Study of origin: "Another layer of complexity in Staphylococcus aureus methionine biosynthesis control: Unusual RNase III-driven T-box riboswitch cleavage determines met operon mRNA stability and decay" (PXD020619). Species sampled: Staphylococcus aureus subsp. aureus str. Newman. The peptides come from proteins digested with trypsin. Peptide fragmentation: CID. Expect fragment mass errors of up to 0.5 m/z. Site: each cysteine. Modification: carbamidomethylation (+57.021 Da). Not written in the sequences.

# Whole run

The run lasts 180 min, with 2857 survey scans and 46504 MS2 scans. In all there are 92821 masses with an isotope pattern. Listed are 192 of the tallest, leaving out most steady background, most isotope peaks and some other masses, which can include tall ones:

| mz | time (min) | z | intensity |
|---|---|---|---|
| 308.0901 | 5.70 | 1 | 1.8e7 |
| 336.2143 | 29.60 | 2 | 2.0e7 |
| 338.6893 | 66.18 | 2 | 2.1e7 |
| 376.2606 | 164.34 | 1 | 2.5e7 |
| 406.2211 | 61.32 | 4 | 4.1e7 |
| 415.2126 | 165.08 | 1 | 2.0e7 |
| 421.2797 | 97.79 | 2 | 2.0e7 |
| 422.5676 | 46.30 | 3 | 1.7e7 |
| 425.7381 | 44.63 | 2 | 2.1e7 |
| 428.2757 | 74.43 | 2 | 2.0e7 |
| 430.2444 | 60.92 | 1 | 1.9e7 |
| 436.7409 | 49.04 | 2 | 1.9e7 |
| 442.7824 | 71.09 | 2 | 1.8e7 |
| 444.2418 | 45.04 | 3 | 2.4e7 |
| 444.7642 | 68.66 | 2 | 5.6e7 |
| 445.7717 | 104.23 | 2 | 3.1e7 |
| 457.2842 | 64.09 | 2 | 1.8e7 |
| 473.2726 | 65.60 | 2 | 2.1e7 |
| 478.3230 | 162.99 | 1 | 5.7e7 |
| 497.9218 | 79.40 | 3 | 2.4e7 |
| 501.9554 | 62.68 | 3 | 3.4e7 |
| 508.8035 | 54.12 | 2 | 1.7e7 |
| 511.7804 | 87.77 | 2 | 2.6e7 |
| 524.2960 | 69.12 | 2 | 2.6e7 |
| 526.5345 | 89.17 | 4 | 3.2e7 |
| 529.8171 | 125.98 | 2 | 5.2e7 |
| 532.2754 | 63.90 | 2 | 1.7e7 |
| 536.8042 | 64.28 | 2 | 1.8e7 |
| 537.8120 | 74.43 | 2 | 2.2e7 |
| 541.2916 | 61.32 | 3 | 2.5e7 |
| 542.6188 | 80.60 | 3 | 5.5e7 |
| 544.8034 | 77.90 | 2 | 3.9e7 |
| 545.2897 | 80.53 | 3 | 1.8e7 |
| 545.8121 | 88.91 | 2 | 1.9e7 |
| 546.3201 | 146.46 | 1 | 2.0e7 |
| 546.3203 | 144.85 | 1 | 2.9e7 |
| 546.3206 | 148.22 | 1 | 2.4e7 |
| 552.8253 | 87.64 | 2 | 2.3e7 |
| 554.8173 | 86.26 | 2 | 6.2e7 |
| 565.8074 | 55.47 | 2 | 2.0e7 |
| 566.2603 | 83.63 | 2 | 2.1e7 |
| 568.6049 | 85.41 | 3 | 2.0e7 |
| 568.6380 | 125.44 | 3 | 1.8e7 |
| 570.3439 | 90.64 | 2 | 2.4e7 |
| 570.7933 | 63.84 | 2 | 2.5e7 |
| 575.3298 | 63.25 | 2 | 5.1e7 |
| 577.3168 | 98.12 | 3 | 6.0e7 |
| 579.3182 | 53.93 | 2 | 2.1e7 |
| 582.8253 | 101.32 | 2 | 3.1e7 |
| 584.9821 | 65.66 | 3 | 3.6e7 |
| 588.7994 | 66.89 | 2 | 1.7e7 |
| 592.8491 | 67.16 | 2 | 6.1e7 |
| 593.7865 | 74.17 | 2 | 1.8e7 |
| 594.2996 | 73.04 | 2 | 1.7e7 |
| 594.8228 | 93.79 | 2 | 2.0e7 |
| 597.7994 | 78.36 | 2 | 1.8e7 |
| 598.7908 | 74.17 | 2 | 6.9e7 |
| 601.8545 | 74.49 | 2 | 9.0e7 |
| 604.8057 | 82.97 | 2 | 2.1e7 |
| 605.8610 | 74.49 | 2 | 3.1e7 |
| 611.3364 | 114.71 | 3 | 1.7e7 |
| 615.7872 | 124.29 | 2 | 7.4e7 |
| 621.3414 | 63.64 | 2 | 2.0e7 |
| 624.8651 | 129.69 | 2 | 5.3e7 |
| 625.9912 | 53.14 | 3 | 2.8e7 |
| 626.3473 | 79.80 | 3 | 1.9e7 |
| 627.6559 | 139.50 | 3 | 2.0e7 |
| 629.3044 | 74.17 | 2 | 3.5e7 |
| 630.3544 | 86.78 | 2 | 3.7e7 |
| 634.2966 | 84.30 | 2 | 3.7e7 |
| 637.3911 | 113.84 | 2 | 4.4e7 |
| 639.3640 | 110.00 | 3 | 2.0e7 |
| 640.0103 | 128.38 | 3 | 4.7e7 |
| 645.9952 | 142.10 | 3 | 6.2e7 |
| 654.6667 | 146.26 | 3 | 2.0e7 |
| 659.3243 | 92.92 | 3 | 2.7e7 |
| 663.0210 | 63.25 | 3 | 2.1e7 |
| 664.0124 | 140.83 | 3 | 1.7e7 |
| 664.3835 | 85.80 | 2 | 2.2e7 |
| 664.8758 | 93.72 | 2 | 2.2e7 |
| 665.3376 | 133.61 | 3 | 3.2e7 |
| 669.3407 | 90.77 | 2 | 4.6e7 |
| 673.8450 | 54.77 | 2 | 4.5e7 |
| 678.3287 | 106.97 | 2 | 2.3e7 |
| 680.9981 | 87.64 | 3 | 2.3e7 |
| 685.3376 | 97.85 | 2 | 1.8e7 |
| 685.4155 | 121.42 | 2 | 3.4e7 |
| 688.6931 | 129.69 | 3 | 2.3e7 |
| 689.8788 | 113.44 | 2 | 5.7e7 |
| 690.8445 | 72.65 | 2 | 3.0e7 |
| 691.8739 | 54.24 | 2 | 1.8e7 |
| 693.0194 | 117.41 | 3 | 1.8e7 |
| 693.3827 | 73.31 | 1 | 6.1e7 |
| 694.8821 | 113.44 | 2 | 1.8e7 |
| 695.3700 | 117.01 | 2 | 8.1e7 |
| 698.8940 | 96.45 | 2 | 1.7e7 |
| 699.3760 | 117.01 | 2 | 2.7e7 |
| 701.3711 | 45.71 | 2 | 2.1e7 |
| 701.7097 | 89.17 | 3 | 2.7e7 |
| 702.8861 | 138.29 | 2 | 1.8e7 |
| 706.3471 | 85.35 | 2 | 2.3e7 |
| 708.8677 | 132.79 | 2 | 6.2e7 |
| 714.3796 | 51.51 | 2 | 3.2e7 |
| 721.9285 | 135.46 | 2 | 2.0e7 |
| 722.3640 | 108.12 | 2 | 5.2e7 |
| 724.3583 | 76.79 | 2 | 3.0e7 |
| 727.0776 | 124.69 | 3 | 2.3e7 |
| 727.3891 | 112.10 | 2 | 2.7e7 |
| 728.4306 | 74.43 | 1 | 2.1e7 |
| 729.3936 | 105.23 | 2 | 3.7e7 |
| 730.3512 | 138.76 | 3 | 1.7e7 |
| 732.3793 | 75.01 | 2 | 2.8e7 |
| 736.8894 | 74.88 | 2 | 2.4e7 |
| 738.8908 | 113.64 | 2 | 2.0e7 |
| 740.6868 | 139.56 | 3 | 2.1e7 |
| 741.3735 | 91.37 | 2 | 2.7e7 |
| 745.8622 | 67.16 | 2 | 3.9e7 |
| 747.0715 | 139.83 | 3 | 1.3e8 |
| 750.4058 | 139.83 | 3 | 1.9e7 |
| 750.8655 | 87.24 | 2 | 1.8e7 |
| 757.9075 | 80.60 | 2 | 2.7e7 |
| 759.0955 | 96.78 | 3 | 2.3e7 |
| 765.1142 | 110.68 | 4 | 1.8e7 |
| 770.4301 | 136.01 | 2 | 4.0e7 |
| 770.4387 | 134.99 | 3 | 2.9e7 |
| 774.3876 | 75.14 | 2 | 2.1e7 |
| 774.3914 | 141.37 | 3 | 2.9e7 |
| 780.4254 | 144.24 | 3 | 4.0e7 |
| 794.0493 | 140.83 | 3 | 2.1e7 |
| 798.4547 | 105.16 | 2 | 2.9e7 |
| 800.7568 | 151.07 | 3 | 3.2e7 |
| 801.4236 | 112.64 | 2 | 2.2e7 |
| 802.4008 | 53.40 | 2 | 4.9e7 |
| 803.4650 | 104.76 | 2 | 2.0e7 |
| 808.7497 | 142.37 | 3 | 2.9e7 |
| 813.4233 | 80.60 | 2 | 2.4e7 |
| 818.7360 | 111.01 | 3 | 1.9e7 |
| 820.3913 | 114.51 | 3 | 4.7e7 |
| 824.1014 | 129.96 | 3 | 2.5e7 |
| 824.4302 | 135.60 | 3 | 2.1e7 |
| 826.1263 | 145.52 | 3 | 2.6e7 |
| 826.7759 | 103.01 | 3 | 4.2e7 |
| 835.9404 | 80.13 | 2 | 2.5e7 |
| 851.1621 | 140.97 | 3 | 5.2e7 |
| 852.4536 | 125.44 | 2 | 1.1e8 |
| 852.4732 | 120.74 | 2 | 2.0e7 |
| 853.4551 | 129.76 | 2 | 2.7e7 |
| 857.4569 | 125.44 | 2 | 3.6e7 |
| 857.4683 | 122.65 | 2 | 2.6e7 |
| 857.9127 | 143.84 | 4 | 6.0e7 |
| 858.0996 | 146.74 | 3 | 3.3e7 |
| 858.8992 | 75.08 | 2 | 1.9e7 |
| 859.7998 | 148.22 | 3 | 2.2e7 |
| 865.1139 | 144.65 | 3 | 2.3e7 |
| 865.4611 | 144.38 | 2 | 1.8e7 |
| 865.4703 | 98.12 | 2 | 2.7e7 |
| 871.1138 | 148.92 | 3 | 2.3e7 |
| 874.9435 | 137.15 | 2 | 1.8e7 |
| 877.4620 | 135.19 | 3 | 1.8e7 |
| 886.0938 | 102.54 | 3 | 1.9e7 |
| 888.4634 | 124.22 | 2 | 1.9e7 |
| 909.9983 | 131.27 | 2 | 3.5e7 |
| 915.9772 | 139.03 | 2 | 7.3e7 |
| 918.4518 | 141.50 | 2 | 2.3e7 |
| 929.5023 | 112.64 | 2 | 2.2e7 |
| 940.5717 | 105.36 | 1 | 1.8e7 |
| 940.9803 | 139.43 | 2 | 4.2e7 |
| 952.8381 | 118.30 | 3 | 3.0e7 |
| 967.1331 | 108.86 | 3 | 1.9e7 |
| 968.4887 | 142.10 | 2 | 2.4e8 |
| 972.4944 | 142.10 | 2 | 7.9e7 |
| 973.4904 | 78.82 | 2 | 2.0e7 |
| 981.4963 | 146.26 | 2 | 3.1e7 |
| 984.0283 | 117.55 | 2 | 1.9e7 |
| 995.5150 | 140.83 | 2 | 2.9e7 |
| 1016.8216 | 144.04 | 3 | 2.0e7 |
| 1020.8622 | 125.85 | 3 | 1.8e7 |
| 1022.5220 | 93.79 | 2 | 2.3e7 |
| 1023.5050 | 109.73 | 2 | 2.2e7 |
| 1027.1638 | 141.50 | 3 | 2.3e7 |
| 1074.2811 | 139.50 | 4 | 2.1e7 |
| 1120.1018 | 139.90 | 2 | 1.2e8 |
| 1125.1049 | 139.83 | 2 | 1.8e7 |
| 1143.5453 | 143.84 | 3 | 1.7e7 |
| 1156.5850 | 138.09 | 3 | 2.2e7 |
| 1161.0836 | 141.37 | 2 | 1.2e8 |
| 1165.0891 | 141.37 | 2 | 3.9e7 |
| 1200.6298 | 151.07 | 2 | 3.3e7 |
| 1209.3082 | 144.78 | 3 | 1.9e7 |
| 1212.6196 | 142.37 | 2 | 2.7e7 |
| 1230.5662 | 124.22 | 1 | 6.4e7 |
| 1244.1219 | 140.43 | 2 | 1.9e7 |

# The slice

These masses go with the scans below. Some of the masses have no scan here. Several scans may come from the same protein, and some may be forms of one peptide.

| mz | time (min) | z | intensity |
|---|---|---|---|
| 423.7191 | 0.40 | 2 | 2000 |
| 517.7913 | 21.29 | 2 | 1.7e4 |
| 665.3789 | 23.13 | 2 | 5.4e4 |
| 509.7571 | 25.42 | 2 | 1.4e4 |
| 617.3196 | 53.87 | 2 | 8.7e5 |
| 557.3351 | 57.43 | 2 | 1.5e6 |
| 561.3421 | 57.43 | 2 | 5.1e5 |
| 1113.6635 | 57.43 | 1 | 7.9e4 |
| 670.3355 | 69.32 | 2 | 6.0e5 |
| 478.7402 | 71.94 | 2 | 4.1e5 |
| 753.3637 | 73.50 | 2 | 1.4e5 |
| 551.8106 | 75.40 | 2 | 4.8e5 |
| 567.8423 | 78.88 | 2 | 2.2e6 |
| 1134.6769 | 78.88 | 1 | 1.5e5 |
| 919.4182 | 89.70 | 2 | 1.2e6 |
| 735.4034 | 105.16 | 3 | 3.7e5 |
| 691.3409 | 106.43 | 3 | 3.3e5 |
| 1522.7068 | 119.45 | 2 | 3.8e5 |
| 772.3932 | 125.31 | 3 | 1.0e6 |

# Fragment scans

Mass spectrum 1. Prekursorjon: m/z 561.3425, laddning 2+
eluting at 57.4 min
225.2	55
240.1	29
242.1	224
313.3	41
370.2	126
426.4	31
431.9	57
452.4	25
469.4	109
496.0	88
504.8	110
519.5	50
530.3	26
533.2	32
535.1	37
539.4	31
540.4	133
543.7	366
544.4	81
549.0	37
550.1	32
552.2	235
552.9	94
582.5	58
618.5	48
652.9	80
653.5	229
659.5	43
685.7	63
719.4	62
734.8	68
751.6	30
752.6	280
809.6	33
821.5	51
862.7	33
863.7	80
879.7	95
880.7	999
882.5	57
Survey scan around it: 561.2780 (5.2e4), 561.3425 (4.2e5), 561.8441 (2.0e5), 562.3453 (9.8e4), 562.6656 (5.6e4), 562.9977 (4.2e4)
Call: IQQVLNIASK[Label:13C(6)15N(2)], probability 0.99
Protein: Ribonuclease J 2 (rnj2, Q99UJ7)
Peak assignments: y(2) or b(2) at 242.1, y(3) at 313.3, b(3) at 370.2, y(4) at 426.4, b(4)-NH3 at 452.4, b(4) at 469.4, y(9)-H2O 2+ at 496.0, y(9) 2+ at 504.8, y(5) at 540.4, b(5) at 582.5, y(6) at 653.5, y(7) at 752.6, b(7) at 809.6, b(8)-NH3 or y(8)-NH3 at 863.7, y(8) at 880.7

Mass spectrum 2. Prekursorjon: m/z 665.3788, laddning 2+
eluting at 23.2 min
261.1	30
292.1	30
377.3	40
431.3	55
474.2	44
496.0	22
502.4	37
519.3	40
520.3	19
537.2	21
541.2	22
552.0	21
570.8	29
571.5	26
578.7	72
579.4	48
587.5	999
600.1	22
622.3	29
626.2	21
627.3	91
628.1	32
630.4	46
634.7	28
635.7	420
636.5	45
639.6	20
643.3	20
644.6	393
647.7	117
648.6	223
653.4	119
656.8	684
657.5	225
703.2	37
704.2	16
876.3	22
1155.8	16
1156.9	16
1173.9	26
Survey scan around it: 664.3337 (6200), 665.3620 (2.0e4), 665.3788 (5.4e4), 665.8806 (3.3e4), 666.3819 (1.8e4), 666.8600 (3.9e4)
Call: NELNKSGIIVSR, probability 0.40
Protein: Transposase, truncated (A0A1W5T8S7), if the peptide is right
Peak assignments: y(4) at 474.2, a(5) at 571.5, y(5) at 587.5, y(6) at 644.6, p-H2O 2+ at 656.8, b(11) at 1155.8

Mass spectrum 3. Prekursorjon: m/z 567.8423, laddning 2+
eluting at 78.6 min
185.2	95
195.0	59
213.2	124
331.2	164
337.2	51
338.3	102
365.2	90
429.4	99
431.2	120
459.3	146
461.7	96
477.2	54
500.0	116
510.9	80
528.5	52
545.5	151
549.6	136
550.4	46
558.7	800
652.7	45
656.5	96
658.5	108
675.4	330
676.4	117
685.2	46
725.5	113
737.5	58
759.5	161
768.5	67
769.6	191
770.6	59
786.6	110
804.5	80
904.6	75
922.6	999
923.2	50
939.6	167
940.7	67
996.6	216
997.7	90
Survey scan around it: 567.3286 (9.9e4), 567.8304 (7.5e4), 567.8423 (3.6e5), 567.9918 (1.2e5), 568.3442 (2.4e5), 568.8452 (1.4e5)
Call: IVYTLTLSPK, probability 0.99
Protein: Staphopain B (sspB, Q99V46)
Peak assignments: a(2) at 185.2, b(2) at 213.2, y(3) at 331.2, b(4)-H2O at 459.3, b(4) at 477.2, y(5)-NH3 at 528.5, y(5) at 545.5, p-H2O 2+ at 558.7, y(6) at 658.5, y(7) at 759.5, b(7)-H2O at 786.6, b(7) at 804.5, y(8)-H2O at 904.6, y(8) at 922.6

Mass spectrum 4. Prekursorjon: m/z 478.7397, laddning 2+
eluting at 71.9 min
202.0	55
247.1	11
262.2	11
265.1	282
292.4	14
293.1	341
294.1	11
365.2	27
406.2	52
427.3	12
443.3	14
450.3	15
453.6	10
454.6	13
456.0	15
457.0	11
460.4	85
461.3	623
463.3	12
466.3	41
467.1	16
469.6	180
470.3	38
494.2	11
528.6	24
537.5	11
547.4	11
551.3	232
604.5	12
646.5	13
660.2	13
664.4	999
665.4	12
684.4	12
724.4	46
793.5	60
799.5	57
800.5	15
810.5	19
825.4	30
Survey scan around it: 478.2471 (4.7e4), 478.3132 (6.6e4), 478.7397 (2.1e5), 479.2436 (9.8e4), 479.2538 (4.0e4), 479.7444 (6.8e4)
Call: YELGEAFK, probability 0.99
Protein: Staphopain B (sspB, Q99V46)
Peak assignments: a(2) at 265.1, b(2) at 293.1, y(3) at 365.2, b(3) at 406.2, p-H2O 2+ at 469.6, y(5) at 551.3, y(6) at 664.4, y(6) 13C at 665.4, y(7) at 793.5

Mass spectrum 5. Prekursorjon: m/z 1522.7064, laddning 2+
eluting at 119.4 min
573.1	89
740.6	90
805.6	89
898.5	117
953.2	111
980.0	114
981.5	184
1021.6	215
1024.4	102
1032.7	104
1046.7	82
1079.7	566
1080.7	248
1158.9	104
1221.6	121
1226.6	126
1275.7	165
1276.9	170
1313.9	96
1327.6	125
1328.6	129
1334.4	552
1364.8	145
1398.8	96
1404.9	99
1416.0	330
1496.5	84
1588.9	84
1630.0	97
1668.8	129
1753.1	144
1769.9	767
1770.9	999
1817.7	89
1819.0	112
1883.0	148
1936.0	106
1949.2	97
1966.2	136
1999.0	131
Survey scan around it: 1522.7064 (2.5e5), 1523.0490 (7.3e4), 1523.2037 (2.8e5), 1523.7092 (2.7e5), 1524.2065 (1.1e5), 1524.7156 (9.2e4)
Call: TLYPEVSEQDLPNCATFPNQMIEYGK, probability 0.90
Protein: a variant or close relative of Staphopain B (sspB, Q99V46)
Peak assignments: y(6) at 740.6, y(9) at 1079.7, y(9) 13C at 1080.7, y(10) at 1226.6, b(11) at 1275.7, y(22)-H2O 2+ at 1276.9, y(11) at 1327.6, y(11) 13C at 1328.6, y(23) 2+ at 1334.4, y(12) at 1398.8, y(24) 2+ at 1416.0, y(15) at 1769.9, y(15) 13C at 1770.9, b(16) at 1819.0, y(16) at 1883.0, b(17) at 1966.2

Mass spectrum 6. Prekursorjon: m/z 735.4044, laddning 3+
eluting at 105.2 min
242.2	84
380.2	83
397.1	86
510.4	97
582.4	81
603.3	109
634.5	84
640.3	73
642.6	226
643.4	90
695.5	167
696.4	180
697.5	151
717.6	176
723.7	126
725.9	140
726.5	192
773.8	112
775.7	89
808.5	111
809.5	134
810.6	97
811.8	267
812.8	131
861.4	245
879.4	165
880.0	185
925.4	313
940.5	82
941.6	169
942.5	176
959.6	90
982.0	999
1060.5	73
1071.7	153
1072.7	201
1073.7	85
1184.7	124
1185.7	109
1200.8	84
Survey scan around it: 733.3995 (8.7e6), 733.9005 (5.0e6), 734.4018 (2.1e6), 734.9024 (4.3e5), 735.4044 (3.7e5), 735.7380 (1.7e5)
Call: LQLQVAMGDVLPYK[Label:13C(6)15N(2)]QEDIK[Label:13C(6)15N(2)], probability 0.90
Protein: Biotin carboxylase (QU38_09300, A0AA40JNC2)
Peak assignments: b(2) at 242.2, b(5) at 582.4, y(5) at 640.3, y(14) 2+ at 811.8, y(15) 2+ at 861.4, y(16) 2+ at 925.4, y(17) 2+ at 982.0

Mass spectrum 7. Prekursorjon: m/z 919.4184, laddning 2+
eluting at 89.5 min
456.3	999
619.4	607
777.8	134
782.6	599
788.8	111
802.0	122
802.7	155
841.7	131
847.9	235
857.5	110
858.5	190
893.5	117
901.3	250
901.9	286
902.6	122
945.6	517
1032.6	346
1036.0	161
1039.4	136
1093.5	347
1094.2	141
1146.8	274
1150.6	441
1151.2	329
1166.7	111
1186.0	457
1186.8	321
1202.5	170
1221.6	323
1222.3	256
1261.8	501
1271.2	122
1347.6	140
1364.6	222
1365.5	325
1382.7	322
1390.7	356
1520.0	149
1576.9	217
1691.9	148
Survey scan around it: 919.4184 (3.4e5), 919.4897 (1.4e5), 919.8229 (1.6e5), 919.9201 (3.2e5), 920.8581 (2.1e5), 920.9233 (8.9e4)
Call: FNGEEDNSYYYPVIK, probability 0.99
Protein: Staphopain B (sspB, Q99V46)
Peak assignments: y(4) at 456.3, y(5) at 619.4, y(6) at 782.6, b(8) at 893.5, y(7) at 945.6, y(8) at 1032.6, b(9)-NH3 at 1039.4, y(9) at 1146.8, b(10)-NH3 at 1202.5, y(10) at 1261.8, b(11)-H2O at 1364.6, b(11) at 1382.7, y(11) at 1390.7, y(12) at 1520.0, y(13) at 1576.9, b(14) at 1691.9

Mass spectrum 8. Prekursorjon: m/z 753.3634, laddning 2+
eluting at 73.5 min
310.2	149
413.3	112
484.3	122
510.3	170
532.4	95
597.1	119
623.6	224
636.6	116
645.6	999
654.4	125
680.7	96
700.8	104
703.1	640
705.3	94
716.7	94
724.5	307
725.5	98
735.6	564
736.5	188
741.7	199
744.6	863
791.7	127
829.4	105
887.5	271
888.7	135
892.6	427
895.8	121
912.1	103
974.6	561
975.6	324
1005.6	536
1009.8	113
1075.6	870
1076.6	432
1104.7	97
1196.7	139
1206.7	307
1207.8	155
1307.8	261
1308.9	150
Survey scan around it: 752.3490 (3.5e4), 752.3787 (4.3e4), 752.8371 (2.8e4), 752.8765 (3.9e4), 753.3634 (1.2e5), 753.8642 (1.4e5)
Call: TPTMTSYTLAEYK, probability 0.50; or TPTMTSYTIAEYK, probability 0.50
These differ only by I and L, which have the same mass.
Protein: Activator of Hsp90 ATPase homologue 1/2-like C-terminal domain-containing protein (NWMN_2305, A0A0H3KEU4)
Peak assignments for the leading candidate: y(2) at 310.2, b(4)-H2O at 413.3, y(4) at 510.3, b(5) at 532.4, y(5) at 623.6, y(11)-H2O 2+ at 645.6, y(11) 2+ at 654.4, y(12) 2+ at 703.1, y(6) at 724.5, y(6) 13C at 725.5, p-H2O 2+ at 744.6, y(7) at 887.5, y(7) 13C at 888.7, y(8) at 974.6, y(8) 13C at 975.6, y(9) at 1075.6, y(9) 13C at 1076.6, b(11) at 1196.7, y(10) at 1206.7, y(10) 13C at 1207.8, y(11) at 1307.8, y(11) 13C at 1308.9

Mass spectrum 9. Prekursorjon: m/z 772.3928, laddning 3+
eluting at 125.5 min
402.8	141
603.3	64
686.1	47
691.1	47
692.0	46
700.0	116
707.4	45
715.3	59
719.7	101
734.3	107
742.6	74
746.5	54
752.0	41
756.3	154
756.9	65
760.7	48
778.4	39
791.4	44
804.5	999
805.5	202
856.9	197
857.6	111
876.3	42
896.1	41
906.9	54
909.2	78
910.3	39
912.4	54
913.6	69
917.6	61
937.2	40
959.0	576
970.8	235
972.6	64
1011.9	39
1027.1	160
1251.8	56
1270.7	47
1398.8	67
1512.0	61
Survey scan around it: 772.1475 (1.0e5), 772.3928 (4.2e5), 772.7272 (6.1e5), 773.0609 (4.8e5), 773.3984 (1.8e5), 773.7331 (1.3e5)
Call: MMINIMKPEYFIPVQGEFK, probability 0.99
Protein: Ribonuclease J 2 (rnj2, Q99UJ7)
Peak assignments: y(7) 2+ at 402.8, b(5) at 603.3, b(11)-H2O 2+ at 691.1, b(11) 2+ at 700.0, y(6) at 707.4, b(6) at 734.3, b(12) 2+ at 756.3, y(13) 2+ at 791.4, y(7) at 804.5, y(7) 13C at 805.5, y(14) 2+ at 856.9, y(15) 2+ at 913.6, y(8) at 917.6, y(16) 2+ at 970.8, b(17) 2+ at 1011.9, y(17) 2+ at 1027.1, b(10) at 1251.8, b(11) at 1398.8, b(12) at 1512.0

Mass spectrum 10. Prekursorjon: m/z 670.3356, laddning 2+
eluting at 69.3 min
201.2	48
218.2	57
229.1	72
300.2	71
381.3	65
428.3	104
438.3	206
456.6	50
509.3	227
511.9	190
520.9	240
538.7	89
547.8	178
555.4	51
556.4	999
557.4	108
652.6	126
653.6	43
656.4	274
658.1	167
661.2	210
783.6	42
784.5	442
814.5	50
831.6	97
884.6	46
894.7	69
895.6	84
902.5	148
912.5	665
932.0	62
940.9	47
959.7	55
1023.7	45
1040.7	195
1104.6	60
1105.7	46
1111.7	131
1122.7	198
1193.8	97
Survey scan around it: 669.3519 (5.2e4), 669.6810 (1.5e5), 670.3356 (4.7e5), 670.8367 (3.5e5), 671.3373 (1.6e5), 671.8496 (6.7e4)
Call: DLAQQQFAGYAK, probability 0.99
Protein: Staphopain B (sspB, Q99V46)
Peak assignments: y(2) at 218.2, b(2) at 229.1, b(3) at 300.2, y(3) at 381.3, b(4) at 428.3, y(4) at 438.3, y(5) at 509.3, y(9) 2+ at 520.9, b(5) at 556.4, b(5) 13C at 557.4, y(6) at 656.4, p-H2O 2+ at 661.2, y(7) at 784.5, b(7)-NH3 at 814.5, b(7) at 831.6, b(8)-H2O at 884.6, y(8)-NH3 at 895.6, b(8) at 902.5, y(8) at 912.5, b(9) at 959.7, y(9)-NH3 at 1023.7, y(9) at 1040.7, b(10)-H2O at 1104.6, y(10) at 1111.7, b(10) at 1122.7, b(11) at 1193.8

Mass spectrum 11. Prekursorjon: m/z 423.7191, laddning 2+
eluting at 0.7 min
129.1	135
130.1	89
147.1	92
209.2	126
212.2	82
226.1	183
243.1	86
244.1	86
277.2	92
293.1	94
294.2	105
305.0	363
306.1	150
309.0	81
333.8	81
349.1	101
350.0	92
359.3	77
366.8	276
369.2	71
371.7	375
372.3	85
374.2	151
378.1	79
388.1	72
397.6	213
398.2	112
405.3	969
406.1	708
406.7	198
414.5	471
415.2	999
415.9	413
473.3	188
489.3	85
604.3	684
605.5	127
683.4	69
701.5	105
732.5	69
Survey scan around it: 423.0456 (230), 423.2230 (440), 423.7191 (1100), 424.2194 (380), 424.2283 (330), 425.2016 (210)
Call: NKDDLNK, probability 0.99
Protein: Staphopain B (sspB, Q99V46)
Peak assignments: y(1)-H2O at 129.1, y(1) at 147.1, b(2)-NH3 at 226.1, b(2) at 243.1, y(2)-NH3 at 244.1, y(6) 2+ at 366.8, y(3) at 374.2, p-H2O 2+ at 414.5, b(4) at 473.3, y(4) at 489.3, y(5) at 604.3, y(5) 13C at 605.5, b(6)-NH3 at 683.4, y(6) at 732.5

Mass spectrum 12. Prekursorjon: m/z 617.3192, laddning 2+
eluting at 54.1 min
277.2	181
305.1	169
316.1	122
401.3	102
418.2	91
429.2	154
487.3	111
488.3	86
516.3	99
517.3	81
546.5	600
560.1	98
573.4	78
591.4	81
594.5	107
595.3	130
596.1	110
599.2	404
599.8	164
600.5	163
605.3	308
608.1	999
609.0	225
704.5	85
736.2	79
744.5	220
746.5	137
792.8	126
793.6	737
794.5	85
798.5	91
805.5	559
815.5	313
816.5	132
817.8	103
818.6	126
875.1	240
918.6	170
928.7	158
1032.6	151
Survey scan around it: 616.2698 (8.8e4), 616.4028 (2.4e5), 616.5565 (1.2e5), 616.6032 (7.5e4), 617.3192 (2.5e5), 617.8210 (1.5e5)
Call: NSNITVLTDEK, probability 0.99
Protein: Staphopain B (sspB, Q99V46)
Peak assignments: b(3) at 316.1, a(4) at 401.3, b(4) at 429.2, y(5) at 605.3, p-H2O 2+ at 608.1, y(6) at 704.5, y(7) at 805.5, a(8) at 815.5, y(8) at 918.6, y(9) at 1032.6

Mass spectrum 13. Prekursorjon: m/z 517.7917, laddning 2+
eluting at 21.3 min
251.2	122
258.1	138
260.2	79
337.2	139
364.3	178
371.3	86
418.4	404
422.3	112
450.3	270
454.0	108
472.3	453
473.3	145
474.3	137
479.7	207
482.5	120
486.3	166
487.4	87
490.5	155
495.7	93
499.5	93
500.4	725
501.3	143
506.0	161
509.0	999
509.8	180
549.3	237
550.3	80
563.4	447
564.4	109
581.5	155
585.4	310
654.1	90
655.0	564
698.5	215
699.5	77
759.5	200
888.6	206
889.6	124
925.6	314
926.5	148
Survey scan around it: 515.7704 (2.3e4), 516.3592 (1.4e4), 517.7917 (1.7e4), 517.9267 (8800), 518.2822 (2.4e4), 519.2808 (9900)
Call: AGAHIIPNNK, probability 0.99
Protein: Ribonuclease J 2 (rnj2, Q99UJ7)
Peak assignments: b(4) at 337.2, y(7) 2+ at 418.4, a(5) at 422.3, b(5) at 450.3, y(8) 2+ at 454.0, y(4) at 472.3, y(4) 13C at 473.3, y(9) 2+ at 482.5, p-H2O 2+ at 509.0, b(6) at 563.4, b(6) 13C at 564.4, y(5) at 585.4, y(6) at 698.5, y(6) 13C at 699.5, b(9) at 888.6, b(9) 13C at 889.6

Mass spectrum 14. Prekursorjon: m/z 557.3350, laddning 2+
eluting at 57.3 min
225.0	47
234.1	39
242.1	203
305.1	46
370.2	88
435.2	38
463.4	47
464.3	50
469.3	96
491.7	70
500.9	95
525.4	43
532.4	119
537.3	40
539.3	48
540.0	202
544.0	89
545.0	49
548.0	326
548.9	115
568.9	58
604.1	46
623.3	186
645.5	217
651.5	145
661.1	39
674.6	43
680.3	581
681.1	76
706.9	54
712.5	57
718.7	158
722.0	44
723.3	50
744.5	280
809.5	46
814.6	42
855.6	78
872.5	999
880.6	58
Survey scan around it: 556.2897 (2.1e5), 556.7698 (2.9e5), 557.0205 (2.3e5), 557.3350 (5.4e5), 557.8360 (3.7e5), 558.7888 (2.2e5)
Against scan 1, this peptide measures about 8.01 Da lighter. Shared peaks include that scan's b(3), b(4) and b(7). Moved by the same mass: scan 1's y(3) to 305.1, y(5) to 532.4, y(6) to 645.5, y(7) to 744.5, y(8) to 872.5.
Call: IQQVLNIASK, probability 0.99
Protein: Ribonuclease J 2 (rnj2, Q99UJ7)
Peak assignments: y(2) at 234.1, b(2) at 242.1, y(3) at 305.1, b(3) at 370.2, b(4) at 469.3, y(9) 2+ at 500.9, y(5) at 532.4, p-H2O 2+ at 548.0, y(6) at 645.5, y(7) at 744.5, b(7) at 809.5, y(8)-NH3 at 855.6, y(8) at 872.5, b(8) at 880.6

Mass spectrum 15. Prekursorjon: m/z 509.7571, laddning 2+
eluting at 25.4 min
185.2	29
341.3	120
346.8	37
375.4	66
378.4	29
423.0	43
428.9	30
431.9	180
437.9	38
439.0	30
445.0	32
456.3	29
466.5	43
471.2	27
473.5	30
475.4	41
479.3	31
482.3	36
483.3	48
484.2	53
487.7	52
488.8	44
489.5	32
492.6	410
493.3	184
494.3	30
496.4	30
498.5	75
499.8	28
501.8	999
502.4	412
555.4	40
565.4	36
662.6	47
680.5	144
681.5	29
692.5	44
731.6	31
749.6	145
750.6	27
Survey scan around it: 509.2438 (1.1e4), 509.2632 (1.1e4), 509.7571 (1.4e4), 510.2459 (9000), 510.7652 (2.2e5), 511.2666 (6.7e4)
Call: none found

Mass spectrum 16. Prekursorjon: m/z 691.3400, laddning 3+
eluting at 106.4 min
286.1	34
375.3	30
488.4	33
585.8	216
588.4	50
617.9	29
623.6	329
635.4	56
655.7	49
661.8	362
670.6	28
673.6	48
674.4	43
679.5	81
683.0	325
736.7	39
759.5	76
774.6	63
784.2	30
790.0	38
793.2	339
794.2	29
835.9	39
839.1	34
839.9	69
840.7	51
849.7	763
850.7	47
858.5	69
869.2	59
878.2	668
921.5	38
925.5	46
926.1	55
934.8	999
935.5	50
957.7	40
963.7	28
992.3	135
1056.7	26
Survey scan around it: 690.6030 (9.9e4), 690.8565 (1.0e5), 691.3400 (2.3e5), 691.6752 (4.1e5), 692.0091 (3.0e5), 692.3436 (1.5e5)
Call: YLKDHHFDNVSDIIGLDA, probability 0.99
Protein: Dihydroorotate dehydrogenase (quinone) (pyrD, A0A0H3KAP8)
Peak assignments: y(4) at 375.3, y(5) at 488.4, b(9) 2+ or b(15) 3+ at 585.8, b(16) 3+ at 623.6, b(10) 2+ at 635.4, b(17) 3+ at 661.8, b(13) 2+ at 793.2, b(14) 2+ at 849.7, b(15) 2+ at 878.2, b(16) 2+ at 934.8, b(17) 2+ at 992.3

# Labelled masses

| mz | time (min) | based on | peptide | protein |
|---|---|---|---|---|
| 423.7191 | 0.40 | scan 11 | NKDDLNK | sspB |
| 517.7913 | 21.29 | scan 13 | AGAHIIPNNK | rnj2 |
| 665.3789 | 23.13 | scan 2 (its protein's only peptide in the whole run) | NELNKSGIIVSR (only a guess) | Transposase, truncated (A0A1W5T8S7), if the peptide is right (rests on one peptide) |
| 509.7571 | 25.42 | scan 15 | unassigned | - |
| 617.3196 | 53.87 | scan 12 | NSNITVLTDEK | sspB |
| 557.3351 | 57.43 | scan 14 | IQQVLNIASK | rnj2 |
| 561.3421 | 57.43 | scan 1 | IQQVLNIASK[Label:13C(6)15N(2)] | rnj2 |
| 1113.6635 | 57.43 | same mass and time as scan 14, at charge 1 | IQQVLNIASK | rnj2 |
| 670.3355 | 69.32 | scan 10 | DLAQQQFAGYAK | sspB |
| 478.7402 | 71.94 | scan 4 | YELGEAFK | sspB |
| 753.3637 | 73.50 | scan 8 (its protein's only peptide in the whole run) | TPTMTSYTLAEYK (I or L uncertain) | Activator of Hsp90 ATPase homologue 1/2-like C-terminal domain-containing protein (A0A0H3KEU4) (rests on one peptide) |
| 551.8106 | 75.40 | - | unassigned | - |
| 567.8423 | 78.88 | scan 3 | IVYTLTLSPK | sspB |
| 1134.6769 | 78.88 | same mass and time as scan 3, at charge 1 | IVYTLTLSPK | sspB |
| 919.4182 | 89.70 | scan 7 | FNGEEDNSYYYPVIK | sspB |
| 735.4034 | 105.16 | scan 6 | LQLQVAMGDVLPYK[Label:13C(6)15N(2)]QEDIK[Label:13C(6)15N(2)] | Biotin carboxylase (A0AA40JNC2) |
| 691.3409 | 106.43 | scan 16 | YLKDHHFDNVSDIIGLDA | pyrD |
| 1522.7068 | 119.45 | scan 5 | TLYPEVSEQDLPNCATFPNQMIEYGK | a variant or close relative of sspB |
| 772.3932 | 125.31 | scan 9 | MMINIMKPEYFIPVQGEFK | rnj2 |

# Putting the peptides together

- Scans 1, 9, 13 and 14: 3 peptides of Ribonuclease J 2 (rnj2, Q99UJ7). These scans cover residues 241-250, 354-363 and 378-396 of its 557 residues.
- Scans 3, 4, 5, 7, 10, 11 and 12: 7 peptides of Staphopain B (sspB, Q99V46) or of its close relatives.